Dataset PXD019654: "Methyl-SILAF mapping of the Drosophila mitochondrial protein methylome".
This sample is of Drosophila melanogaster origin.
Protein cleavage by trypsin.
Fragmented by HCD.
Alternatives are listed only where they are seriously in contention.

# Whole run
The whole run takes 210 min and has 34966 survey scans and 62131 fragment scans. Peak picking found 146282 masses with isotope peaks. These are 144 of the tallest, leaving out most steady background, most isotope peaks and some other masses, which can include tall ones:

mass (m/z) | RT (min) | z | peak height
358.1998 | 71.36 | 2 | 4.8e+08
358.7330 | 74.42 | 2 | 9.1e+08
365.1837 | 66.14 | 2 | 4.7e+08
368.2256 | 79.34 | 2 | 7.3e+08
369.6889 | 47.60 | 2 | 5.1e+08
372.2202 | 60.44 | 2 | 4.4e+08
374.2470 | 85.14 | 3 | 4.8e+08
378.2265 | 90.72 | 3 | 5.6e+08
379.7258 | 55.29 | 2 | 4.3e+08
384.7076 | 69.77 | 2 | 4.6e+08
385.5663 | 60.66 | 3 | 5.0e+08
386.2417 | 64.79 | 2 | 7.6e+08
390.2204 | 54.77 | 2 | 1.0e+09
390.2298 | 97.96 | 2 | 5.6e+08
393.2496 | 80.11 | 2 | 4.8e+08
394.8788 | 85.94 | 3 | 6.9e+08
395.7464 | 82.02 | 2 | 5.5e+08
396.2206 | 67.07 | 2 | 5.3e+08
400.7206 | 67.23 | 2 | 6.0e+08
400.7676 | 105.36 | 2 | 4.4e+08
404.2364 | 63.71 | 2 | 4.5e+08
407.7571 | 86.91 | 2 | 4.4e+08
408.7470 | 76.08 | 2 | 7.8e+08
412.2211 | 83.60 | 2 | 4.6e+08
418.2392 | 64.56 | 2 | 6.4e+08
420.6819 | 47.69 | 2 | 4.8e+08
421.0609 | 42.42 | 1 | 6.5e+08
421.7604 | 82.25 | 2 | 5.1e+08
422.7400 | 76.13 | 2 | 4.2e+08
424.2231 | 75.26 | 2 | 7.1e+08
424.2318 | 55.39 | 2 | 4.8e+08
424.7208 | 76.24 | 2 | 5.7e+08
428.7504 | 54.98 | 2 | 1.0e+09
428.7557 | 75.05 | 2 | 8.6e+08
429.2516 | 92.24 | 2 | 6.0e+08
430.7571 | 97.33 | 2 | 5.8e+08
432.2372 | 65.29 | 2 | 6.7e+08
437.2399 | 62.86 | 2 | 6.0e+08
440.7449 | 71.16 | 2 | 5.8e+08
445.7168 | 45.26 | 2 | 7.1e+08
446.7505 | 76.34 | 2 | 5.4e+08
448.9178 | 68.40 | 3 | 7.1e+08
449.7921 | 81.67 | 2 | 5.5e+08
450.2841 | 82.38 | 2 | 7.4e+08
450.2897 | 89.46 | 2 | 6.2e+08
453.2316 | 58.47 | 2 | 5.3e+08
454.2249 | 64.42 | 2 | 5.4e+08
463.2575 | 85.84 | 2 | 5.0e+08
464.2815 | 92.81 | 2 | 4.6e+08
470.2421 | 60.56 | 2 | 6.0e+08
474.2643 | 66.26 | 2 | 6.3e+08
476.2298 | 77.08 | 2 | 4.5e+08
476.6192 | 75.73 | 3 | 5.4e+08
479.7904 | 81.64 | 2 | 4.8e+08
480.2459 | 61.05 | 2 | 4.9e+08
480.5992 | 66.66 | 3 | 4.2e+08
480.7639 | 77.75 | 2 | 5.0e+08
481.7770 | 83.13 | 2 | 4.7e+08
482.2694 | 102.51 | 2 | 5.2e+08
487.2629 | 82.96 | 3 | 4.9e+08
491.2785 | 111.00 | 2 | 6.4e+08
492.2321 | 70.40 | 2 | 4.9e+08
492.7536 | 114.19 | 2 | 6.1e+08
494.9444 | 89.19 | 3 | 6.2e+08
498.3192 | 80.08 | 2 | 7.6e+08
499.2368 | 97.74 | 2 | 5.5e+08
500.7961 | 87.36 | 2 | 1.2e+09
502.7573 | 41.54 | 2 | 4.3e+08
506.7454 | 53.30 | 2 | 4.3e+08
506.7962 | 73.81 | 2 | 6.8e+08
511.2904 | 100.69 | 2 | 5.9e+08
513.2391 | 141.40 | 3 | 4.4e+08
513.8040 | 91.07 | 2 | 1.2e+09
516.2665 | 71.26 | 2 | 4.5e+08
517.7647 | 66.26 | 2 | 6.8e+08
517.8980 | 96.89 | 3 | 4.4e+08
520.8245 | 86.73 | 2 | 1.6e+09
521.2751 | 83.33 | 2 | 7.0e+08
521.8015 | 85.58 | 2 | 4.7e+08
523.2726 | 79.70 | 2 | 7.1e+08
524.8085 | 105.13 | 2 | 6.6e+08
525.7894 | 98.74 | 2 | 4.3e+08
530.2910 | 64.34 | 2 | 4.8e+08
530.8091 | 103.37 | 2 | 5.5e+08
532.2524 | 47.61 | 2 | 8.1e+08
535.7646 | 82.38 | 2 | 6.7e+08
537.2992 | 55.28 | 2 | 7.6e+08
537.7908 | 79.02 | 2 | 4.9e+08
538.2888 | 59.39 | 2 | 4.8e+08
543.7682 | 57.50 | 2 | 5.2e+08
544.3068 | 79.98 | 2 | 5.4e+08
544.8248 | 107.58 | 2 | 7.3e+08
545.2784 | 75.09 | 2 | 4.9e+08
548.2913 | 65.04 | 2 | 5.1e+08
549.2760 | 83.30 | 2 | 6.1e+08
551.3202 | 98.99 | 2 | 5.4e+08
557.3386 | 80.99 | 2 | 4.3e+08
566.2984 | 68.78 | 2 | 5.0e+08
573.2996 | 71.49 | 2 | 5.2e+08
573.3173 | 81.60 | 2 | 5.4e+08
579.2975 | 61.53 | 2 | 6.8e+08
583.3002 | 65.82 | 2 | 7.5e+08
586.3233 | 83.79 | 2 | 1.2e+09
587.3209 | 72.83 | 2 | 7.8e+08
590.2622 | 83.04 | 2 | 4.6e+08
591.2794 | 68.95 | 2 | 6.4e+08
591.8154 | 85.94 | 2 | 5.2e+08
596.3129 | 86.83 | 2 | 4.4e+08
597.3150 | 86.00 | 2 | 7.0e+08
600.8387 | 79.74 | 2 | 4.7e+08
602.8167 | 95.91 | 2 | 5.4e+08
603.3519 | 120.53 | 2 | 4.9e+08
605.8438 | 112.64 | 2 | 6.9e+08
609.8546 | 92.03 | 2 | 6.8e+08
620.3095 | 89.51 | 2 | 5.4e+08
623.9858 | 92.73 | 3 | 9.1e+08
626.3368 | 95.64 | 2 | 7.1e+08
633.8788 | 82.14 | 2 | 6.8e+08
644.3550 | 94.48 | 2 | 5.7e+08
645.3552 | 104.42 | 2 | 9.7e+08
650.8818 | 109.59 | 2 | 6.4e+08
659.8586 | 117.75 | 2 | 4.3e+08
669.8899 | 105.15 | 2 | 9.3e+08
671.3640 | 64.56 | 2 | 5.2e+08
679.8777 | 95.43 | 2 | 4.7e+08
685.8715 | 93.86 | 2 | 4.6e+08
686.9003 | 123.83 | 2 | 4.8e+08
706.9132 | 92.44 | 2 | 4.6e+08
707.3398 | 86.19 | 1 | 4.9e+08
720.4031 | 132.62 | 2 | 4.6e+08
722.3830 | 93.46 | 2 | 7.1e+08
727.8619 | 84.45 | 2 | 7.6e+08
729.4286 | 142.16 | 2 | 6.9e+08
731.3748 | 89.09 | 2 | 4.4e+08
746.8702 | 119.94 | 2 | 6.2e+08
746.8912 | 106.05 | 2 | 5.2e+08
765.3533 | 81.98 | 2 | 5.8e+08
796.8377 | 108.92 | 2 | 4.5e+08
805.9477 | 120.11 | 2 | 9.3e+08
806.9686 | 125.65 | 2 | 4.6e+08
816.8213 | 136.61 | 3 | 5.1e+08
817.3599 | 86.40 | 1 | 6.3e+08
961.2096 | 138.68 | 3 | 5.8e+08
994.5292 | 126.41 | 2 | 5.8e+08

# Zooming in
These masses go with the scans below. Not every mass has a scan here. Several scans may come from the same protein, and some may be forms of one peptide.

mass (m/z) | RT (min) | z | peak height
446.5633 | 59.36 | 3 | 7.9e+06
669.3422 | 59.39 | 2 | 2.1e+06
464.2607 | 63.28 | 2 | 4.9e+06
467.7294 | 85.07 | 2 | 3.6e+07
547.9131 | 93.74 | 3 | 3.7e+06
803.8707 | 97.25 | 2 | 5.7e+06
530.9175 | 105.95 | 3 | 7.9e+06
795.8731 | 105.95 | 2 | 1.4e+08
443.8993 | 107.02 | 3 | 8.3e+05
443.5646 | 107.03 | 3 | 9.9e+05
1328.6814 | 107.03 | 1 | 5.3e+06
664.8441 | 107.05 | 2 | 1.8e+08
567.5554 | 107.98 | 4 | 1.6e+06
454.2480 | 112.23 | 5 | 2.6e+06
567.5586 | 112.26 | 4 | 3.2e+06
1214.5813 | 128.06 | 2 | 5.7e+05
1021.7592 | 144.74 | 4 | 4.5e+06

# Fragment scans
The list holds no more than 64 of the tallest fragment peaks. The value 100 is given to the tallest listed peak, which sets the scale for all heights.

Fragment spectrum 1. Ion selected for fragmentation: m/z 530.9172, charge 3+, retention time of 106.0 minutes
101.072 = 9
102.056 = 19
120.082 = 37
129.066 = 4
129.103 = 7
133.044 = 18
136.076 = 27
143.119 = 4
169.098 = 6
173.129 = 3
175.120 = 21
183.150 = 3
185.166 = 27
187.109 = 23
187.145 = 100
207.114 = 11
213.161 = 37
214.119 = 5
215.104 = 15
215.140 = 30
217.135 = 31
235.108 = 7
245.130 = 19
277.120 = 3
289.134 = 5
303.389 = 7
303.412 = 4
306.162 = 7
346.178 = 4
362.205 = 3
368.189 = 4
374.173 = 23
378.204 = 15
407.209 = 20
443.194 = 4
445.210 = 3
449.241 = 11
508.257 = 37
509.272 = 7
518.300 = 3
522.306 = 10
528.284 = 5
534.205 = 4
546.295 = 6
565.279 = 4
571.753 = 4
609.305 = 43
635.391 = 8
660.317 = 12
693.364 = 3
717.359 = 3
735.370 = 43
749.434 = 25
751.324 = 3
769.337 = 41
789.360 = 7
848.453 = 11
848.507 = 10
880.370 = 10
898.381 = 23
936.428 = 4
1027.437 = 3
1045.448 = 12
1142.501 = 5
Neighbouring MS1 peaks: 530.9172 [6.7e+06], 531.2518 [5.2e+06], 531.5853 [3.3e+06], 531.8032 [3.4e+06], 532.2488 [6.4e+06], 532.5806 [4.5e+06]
Likeliest peptide: TLYAPFEC(cam)TTTMR (firm, 99%)
Source protein: Pyruvate carboxylase (Pcb, Q0E9E2)
What each peak is:
102.056 → immonium E
120.082 → immonium F
133.044 → immonium C(cam)
136.076 → immonium Y
169.098 → AP internal
175.120 → y1
187.145 → a2
207.114 → YA-CO internal
215.140 → b2
217.135 → PF-CO internal
235.108 → YA internal
245.130 → PF internal
277.120 → FE internal
289.134 → y2-NH3
306.162 → y2
374.173 → PFE internal
378.204 → b3
407.209 → y3
445.210 → APFE internal
449.241 → b4
508.257 → y4
518.300 → a5
528.284 → b5-H2O
534.205 → PFEC(cam) internal
546.295 → b5
571.753 → y9++
609.305 → y5
693.364 → b6
751.324 → y6-H2O
769.337 → y6
880.370 → y7-H2O
898.381 → y7
1027.437 → y8-H2O
1045.448 → y8
1142.501 → y9
Looks chimeric with: VLLPEFGGTK (2+), giving b2 213.161, y4 362.205, y5 509.272, y7 735.370, y8 848.453

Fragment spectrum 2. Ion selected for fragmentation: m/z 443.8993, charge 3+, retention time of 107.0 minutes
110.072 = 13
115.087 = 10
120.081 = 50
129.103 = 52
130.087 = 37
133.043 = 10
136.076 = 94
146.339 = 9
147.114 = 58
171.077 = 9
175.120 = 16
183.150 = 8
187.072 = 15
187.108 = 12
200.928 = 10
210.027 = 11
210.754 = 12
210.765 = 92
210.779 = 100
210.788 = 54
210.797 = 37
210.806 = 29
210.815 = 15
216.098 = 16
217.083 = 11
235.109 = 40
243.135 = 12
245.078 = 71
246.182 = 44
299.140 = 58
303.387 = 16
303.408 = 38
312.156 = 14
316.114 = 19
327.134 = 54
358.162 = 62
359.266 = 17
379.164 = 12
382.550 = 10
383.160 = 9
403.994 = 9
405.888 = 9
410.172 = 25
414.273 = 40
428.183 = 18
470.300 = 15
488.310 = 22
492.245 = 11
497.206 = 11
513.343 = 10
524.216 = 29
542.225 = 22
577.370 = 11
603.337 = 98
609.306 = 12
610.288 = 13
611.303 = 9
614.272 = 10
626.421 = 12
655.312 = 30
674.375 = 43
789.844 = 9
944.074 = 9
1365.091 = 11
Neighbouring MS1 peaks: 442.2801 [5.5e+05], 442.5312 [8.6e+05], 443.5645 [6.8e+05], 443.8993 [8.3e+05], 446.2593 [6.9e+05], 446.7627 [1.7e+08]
Likeliest peptide: YYTNLADELVK via the M+1 peak (firm, 99%)
Source protein: Pyruvate carboxylase (Pcb, Q0E9E2)
What each peak is:
129.103 → y1-H2O
130.087 → y1-NH3
136.076 → immonium Y
147.114 → y1
246.182 → y2
299.140 → a2
316.114 → ADE internal
327.134 → b2
358.162 → DEL internal
359.266 → y3
379.164 → YTN internal
410.172 → b3-H2O
428.183 → b3
470.300 → y4-H2O
488.310 → y4
492.245 → YTNL internal
524.216 → b4-H2O
542.225 → b4
603.337 → y5
655.312 → b5
674.375 → y6

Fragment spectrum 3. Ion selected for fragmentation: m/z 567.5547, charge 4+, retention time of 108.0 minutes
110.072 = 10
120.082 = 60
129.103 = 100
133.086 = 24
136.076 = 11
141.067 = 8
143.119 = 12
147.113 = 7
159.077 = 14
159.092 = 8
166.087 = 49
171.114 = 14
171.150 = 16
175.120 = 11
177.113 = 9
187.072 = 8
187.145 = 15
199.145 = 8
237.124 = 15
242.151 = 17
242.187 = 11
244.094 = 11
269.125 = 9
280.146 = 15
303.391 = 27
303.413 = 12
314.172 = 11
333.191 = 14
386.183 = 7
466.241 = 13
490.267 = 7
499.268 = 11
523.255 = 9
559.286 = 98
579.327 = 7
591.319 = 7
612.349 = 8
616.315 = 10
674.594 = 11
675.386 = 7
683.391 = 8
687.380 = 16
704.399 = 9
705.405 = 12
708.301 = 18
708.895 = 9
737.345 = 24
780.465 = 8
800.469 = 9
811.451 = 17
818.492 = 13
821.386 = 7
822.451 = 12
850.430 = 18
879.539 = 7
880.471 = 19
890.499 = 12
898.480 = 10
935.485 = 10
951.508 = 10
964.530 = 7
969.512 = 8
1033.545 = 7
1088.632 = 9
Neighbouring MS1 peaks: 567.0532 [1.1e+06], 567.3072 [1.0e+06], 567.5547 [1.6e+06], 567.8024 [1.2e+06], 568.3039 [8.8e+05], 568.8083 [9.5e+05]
Likeliest peptide: AGTHVLC(cam)IKDMAGLLKPESAR (good, 90%)
Source protein: Pyruvate carboxylase (Pcb, Q0E9E2)
What each peak is:
110.072 → immonium H
175.120 → y1
280.146 → y5++
333.191 → y3
466.241 → b5
559.286 → y5
579.327 → b6
687.380 → y6
800.469 → y7
Looks chimeric with: IKAGPVVDVLGDEMTR (3+), giving b2 242.187, y6 708.301, b8 780.465, y7 821.386, b9 879.539

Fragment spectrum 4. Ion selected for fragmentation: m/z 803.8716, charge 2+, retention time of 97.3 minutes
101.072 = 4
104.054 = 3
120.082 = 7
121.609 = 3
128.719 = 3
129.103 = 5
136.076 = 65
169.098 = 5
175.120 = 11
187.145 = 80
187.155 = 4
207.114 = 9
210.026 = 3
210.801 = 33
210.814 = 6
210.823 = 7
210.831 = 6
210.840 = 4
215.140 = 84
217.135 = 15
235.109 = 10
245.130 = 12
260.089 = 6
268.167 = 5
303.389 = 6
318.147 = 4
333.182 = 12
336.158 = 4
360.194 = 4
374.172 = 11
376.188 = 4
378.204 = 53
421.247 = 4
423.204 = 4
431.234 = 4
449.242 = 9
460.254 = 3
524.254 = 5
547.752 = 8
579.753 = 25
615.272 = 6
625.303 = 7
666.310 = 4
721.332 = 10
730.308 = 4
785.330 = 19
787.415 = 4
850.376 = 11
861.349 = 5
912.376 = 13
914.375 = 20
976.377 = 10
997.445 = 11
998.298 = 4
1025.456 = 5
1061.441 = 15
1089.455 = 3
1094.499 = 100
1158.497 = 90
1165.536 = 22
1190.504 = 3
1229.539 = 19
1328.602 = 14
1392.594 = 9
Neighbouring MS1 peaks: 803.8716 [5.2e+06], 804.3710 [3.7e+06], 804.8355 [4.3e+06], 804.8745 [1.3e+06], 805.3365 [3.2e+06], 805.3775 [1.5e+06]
Relative to scan 1, the neutral mass is about 16.00 Da heavier. Shared peaks include that scan's b2, b3, b4 and y1. Moved by the same mass: scan 1's y3 to 423.204, y4 to 524.254, y5 to 625.303, y6 to 785.330, y7 to 914.375.
Likeliest peptide: TLYAPFEC(cam)TTTM(ox)R (firm, 99%)
Source protein: Pyruvate carboxylase (Pcb, Q0E9E2)
What each peak is:
104.054 → immonium M
120.082 → immonium F
136.076 → immonium Y
169.098 → AP internal
175.120 → y1
187.145 → a2
207.114 → YA-CO internal
215.140 → b2
217.135 → PF-CO internal
235.109 → YA internal
245.130 → PF internal
360.194 → b3-H2O
374.172 → PFE internal
378.204 → b3
421.247 → a4
423.204 → y3
431.234 → b4-H2O
449.242 → b4
460.254 → y4-CH4SO
524.254 → y4
547.752 → y9-CH4SO++
579.753 → y9++
615.272 → y10++
625.303 → y5
721.332 → y6-CH4SO
785.330 → y6
850.376 → y7-CH4SO
914.375 → y7
997.445 → y8-CH4SO
1061.441 → y8
1094.499 → y9-CH4SO
1158.497 → y9
1165.536 → y10-CH4SO
1229.539 → y10
1328.602 → y11-CH4SO
1392.594 → y11
Looks chimeric with: MGETTIDMMYGGM(ox)R (2+), giving y6 730.308, y7 861.349, y8 976.377, y9 1089.455, y10 1190.504

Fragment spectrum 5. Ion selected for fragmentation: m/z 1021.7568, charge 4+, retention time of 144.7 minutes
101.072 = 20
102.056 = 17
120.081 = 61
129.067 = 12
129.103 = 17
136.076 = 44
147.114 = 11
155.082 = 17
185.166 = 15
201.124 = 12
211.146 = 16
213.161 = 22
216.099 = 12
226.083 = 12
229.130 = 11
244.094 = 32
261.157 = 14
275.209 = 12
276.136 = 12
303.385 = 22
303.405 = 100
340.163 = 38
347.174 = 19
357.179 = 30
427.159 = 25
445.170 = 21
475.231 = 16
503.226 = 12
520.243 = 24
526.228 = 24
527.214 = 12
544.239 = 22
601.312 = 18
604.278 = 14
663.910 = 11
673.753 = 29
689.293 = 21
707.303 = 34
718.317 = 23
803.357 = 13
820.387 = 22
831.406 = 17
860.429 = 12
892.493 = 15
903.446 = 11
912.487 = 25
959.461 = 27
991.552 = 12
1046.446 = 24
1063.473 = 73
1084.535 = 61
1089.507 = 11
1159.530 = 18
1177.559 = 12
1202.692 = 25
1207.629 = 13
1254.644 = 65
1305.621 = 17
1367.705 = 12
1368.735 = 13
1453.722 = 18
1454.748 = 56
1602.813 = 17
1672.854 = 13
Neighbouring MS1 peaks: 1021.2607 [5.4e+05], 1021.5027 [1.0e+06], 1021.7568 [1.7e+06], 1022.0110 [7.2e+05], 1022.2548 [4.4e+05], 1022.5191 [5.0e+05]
Likeliest peptide: SGNADVYLNEIPGGQYTNLQFQAFSLGLGDFFEDVKK via the M+2 peak (fair, 80%)
Source protein: Pyruvate carboxylase (Pcb, Q0E9E2), if the peptide is right
What each peak is:
101.072 → immonium Q
102.056 → immonium E
120.081 → immonium F
129.103 → y1-H2O
136.076 → immonium Y
147.114 → y1
155.082 → PG internal
201.124 → SL internal
211.146 → IP internal
216.099 → TN internal
226.083 → NE-H2O internal
244.094 → NE internal
275.209 → y2
276.136 → QF internal
340.163 → PGGQ internal
347.174 → FQA internal
357.179 → LNE internal
427.159 → b5-H2O
445.170 → b5
475.231 → QFQA internal
503.226 → PGGQY internal
520.243 → YLNE internal
526.228 → b6-H2O
527.214 → b6-NH3
544.239 → b6
604.278 → PGGQYT internal
689.293 → b7-H2O
707.303 → b7
803.357 → b8-NH3
820.387 → b8
912.487 → y7
1046.446 → b10-NH3
1063.473 → b10
1084.535 → y9
1159.530 → b11-NH3
1254.644 → y11
1453.722 → y26++
1454.748 → y13
1672.854 → y15

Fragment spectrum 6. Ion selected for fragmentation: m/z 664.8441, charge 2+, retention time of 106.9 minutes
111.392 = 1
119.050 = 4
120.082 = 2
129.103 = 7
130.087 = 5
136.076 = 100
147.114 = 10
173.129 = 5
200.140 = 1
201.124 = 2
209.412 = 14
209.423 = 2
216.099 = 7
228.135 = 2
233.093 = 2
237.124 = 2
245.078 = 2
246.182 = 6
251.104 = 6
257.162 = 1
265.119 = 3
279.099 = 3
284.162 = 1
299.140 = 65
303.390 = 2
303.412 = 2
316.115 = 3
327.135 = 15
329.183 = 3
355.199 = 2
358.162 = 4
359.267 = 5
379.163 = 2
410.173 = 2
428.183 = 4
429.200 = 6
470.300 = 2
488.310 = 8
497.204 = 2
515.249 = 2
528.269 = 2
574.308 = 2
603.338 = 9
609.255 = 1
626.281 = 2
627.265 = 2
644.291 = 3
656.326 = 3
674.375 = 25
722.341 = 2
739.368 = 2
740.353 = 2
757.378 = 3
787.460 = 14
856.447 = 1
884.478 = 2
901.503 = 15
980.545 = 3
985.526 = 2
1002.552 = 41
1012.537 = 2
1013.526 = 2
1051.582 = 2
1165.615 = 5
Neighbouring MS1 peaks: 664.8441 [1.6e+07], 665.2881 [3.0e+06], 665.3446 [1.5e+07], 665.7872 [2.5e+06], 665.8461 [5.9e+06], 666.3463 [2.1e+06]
Likeliest peptide: YYTNLADELVK (firm, 99%)
Source protein: Pyruvate carboxylase (Pcb, Q0E9E2)
What each peak is:
129.103 → y1-H2O
130.087 → y1-NH3
136.076 → immonium Y
147.114 → y1
200.140 → NL-CO internal
216.099 → TN internal
228.135 → NL internal
237.124 → YT-CO internal
245.078 → DE internal
246.182 → y2
265.119 → YT internal
299.140 → a2
316.115 → ADE internal
327.135 → b2
329.183 → TNL internal
358.162 → DEL internal
359.267 → y3
379.163 → YTN internal
410.173 → b3-H2O
428.183 → b3
429.200 → LADE internal
470.300 → y4-H2O
488.310 → y4
574.308 → y10-H2O++
603.338 → y5
656.326 → precursor-NH3++
674.375 → y6
787.460 → y7
884.478 → y8-NH3
901.503 → y8
985.526 → y9-NH3
1002.552 → y9
1165.615 → y10

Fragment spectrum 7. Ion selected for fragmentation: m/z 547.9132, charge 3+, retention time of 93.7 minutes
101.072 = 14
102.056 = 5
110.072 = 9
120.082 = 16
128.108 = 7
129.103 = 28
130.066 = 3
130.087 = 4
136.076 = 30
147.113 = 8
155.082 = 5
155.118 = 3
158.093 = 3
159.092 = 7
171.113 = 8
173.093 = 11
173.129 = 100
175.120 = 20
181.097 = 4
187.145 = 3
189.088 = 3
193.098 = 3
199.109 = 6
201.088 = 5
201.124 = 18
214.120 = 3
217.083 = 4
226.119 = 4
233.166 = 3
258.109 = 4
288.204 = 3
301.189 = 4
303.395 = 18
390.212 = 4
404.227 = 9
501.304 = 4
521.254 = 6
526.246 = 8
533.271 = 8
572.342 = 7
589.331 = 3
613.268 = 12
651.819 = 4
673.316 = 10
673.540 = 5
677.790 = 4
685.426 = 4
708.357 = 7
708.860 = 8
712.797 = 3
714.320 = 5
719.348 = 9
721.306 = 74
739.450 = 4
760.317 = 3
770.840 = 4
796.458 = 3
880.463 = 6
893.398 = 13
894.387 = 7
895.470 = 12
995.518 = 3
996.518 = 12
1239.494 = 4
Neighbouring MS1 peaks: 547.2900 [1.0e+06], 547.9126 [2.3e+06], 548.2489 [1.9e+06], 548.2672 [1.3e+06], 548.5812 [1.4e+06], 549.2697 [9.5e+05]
Likeliest peptide: TVSEYSAYWEQTR + a sodium ion in place of a proton (+21.982 Da) (site open) (good, 90%)
Source protein: Pyruvate carboxylase (Pcb, Q0E9E2)
What each peak is:
101.072 → immonium Q
102.056 → immonium E
136.076 → immonium Y
158.093 → y1-NH3
159.092 → immonium W
173.129 → a2
175.120 → y1
201.124 → b2
258.109 → EQ internal
404.227 → y3
533.271 → y4
677.790 → y10++
712.797 → y11-NH3++
719.348 → y5
721.306 → y11++
760.317 → b7
770.840 → y12++

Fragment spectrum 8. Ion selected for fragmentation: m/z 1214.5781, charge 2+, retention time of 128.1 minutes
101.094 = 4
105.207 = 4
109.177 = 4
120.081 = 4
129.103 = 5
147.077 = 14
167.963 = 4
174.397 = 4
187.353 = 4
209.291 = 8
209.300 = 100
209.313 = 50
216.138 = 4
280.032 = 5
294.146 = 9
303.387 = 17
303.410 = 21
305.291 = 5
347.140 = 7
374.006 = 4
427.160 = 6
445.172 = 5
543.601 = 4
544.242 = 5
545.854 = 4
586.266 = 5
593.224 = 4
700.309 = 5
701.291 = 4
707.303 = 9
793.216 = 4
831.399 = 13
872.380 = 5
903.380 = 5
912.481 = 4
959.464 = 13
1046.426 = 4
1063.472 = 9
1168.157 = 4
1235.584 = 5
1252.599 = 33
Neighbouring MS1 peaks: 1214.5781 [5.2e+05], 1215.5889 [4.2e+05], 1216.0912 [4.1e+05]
Likeliest peptide: SGNADVYLNEIPGGQYTNLQFQ (good, 90%)
Source protein: Pyruvate carboxylase (Pcb, Q0E9E2)
What each peak is:
120.081 → immonium F
147.077 → y1
294.146 → y2
427.160 → b5-H2O
445.172 → b5
544.242 → b6
707.303 → b7
1063.472 → b10
1235.584 → y11-NH3
1252.599 → y11

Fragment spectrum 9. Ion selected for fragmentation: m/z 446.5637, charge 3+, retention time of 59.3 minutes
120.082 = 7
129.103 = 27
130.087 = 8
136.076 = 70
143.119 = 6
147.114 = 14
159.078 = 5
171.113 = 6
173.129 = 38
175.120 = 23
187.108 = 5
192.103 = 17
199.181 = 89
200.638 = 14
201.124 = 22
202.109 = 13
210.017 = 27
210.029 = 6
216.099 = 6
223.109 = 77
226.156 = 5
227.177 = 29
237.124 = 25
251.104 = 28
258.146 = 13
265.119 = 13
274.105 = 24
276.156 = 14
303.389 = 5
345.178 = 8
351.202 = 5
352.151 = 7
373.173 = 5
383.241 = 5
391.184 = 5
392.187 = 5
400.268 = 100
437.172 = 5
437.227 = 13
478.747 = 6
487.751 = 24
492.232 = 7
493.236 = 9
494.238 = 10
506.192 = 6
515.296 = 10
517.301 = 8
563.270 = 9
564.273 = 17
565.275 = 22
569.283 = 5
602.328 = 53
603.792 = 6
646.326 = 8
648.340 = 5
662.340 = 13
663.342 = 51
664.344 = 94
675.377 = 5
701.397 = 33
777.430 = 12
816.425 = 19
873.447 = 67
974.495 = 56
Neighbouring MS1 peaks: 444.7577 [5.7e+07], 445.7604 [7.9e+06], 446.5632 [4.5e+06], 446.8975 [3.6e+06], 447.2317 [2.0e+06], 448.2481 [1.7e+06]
Likeliest peptide: ISYTGDVSDPKR (firm, 99%)
Source protein: Pyruvate carboxylase (Pcb, Q0E9E2)
What each peak is:
136.076 → immonium Y
159.078 → TG internal
173.129 → a2
175.120 → y1
187.108 → VS internal
200.638 → y3++
201.124 → b2
223.109 → SY-CO internal
226.156 → PK internal
237.124 → YT-CO internal
251.104 → SY internal
265.119 → YT internal
274.105 → TGD internal
351.202 → y6++
352.151 → SYT internal
373.173 → TGDV internal
383.241 → y3-NH3
400.268 → y3
437.172 → YTGD internal
437.227 → y8++
478.747 → y9-H2O++
487.751 → y9++
515.296 → y4
569.283 → y10++
602.328 → y5
603.792 → y11-H2O++
701.397 → y6
816.425 → y7
873.447 → y8
974.495 → y9

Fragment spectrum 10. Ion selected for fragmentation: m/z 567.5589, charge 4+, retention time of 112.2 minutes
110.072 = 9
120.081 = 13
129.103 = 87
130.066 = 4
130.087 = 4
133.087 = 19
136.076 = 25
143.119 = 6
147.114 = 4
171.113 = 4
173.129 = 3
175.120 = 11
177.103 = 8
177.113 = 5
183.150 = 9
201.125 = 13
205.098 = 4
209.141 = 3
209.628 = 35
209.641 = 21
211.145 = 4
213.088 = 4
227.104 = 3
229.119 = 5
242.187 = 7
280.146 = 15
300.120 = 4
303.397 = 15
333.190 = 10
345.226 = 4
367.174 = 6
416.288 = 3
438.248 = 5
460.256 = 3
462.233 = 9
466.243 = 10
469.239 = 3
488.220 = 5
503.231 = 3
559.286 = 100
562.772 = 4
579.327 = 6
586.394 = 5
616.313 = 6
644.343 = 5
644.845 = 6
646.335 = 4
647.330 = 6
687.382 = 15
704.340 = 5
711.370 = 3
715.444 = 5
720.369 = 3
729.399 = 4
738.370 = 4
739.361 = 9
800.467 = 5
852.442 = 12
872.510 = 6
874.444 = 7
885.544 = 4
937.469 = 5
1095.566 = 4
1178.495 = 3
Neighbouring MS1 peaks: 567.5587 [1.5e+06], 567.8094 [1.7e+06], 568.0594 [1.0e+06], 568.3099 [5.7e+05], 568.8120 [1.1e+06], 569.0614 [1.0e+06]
The same precursor as scan 3, but 4 min later. Recurring here: scan 3's b5, b6, y1, y3, y5, y5++, y6 and y7.
Likeliest peptide: AGTHVLC(cam)IKDMAGLLKPESAR (firm, 99%)
Source protein: Pyruvate carboxylase (Pcb, Q0E9E2)
What each peak is:
110.072 → immonium H
175.120 → y1
280.146 → y5++
333.190 → y3
367.174 → b4
438.248 → a5
462.233 → y4
466.243 → b5
559.286 → y5
579.327 → b6
644.343 → y12++
644.845 → y12++ isotope
687.382 → y6
739.361 → b7
800.467 → y7
852.442 → b8
1095.566 → b10

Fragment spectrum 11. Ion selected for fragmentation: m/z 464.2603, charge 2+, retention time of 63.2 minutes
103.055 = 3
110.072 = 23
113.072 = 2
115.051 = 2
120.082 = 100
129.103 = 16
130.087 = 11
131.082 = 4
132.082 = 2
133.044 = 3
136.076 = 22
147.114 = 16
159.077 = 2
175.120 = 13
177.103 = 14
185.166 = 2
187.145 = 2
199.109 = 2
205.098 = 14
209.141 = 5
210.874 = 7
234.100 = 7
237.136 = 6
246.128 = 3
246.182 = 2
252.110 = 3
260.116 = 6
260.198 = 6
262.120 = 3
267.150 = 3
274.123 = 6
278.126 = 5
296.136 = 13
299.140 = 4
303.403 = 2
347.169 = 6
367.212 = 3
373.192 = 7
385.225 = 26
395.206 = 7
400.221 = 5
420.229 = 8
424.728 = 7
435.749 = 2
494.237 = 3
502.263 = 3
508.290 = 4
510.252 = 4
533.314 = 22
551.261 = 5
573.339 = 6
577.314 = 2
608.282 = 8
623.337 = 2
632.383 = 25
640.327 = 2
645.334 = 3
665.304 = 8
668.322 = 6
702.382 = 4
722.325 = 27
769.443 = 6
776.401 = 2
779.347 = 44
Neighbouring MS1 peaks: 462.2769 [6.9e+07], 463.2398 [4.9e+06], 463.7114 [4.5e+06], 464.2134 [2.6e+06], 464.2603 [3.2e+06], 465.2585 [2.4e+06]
Likeliest peptide: GTHVLC(cam)IK (firm, 99%)
Source protein: Pyruvate carboxylase (Pcb, Q0E9E2)
What each peak is:
110.072 → immonium H
129.103 → y1-H2O
130.087 → y1-NH3
131.082 → a2
133.044 → immonium C(cam)
147.114 → y1
159.077 → b2
260.198 → y2
278.126 → b3-H2O
296.136 → b3
367.212 → a4
373.192 → VLC(cam) internal
385.225 → y6++
395.206 → b4
420.229 → y3
435.749 → y7++
508.290 → b5
510.252 → HVLC(cam) internal
533.314 → y4
632.383 → y5
640.327 → a6
668.322 → b6
769.443 → y6

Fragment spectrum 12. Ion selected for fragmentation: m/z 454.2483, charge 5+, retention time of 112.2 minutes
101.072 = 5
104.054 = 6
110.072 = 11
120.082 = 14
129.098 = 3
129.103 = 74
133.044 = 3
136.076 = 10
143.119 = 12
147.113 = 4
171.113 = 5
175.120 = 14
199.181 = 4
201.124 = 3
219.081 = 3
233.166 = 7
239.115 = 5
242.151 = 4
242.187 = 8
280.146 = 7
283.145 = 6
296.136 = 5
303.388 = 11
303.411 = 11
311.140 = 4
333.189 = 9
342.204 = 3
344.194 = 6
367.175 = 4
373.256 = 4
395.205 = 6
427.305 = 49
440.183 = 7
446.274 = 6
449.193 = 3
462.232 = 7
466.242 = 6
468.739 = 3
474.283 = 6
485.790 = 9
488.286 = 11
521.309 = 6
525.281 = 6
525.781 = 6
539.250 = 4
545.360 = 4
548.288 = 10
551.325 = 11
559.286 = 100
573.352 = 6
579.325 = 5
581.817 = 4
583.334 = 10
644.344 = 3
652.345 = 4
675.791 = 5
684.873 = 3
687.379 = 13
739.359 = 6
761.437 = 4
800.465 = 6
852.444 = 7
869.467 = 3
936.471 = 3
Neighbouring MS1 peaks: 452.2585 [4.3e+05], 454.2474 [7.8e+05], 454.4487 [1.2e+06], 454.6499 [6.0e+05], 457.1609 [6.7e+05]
The same neutral mass as scan 10, at another charge and at about the same time. Recurring here: scan 10's y1, y3, y4, y5, y5++, y6, y7 and y12++.
Likeliest peptide: AGTHVLC(cam)IKDMAGLLKPESAR (firm, 99%)
Source protein: Pyruvate carboxylase (Pcb, Q0E9E2)
What each peak is:
101.072 → a2
104.054 → immonium M
110.072 → immonium H
133.044 → immonium C(cam)
175.120 → y1
242.151 → AGL internal
280.146 → y5++
296.136 → GTH internal
333.189 → y3
344.194 → y6++
367.175 → b4
395.205 → GTHV internal
462.232 → y4
466.242 → b5
485.790 → y9++
521.309 → y10++
548.288 → b10++
559.286 → y5
579.325 → b6
644.344 → y12++
687.379 → y6
739.359 → b7
800.465 → y7
852.444 → b8
Looks chimeric with: RLFGVSTLDVVR (3+), giving y3 373.256, b4 474.283, y4 488.286, b5 573.352, b7 761.437

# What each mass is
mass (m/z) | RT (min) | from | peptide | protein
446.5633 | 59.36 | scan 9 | ISYTGDVSDPKR | Pcb
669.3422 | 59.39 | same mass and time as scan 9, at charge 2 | ISYTGDVSDPKR | Pcb
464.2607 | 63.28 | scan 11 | GTHVLC(cam)IK | Pcb
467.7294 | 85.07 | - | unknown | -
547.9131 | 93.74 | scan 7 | TVSEYSAYWEQTR, carrying a sodium ion in place of a proton (+21.982 Da) at an undetermined site | Pcb
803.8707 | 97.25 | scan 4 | TLYAPFEC(cam)TTTM(ox)R | Pcb
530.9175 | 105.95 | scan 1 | TLYAPFEC(cam)TTTMR | Pcb
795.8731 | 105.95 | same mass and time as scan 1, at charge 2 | TLYAPFEC(cam)TTTMR | Pcb
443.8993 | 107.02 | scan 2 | YYTNLADELVK via the M+1 peak | Pcb
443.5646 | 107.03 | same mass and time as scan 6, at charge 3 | YYTNLADELVK | Pcb
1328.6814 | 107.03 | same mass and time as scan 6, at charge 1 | YYTNLADELVK | Pcb
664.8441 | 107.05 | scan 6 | YYTNLADELVK | Pcb
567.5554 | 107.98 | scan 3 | AGTHVLC(cam)IKDMAGLLKPESAR | Pcb
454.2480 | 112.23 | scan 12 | AGTHVLC(cam)IKDMAGLLKPESAR | Pcb
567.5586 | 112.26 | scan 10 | AGTHVLC(cam)IKDMAGLLKPESAR | Pcb
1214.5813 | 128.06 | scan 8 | SGNADVYLNEIPGGQYTNLQFQ | Pcb
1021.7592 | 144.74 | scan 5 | SGNADVYLNEIPGGQYTNLQFQAFSLGLGDFFEDVKK via the M+2 peak (uncertain) | Pcb, if the peptide is right

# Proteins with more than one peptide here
- Scans 1, 2, 3, 4, 6, 7, 8, 9, 10, 11 and 12: 7 peptides of Pyruvate carboxylase (Pcb, Q0E9E2). These scans cover residues 723-734, 741-772 and 849-896 of its 1197 residues. Scan 5 may belong here too.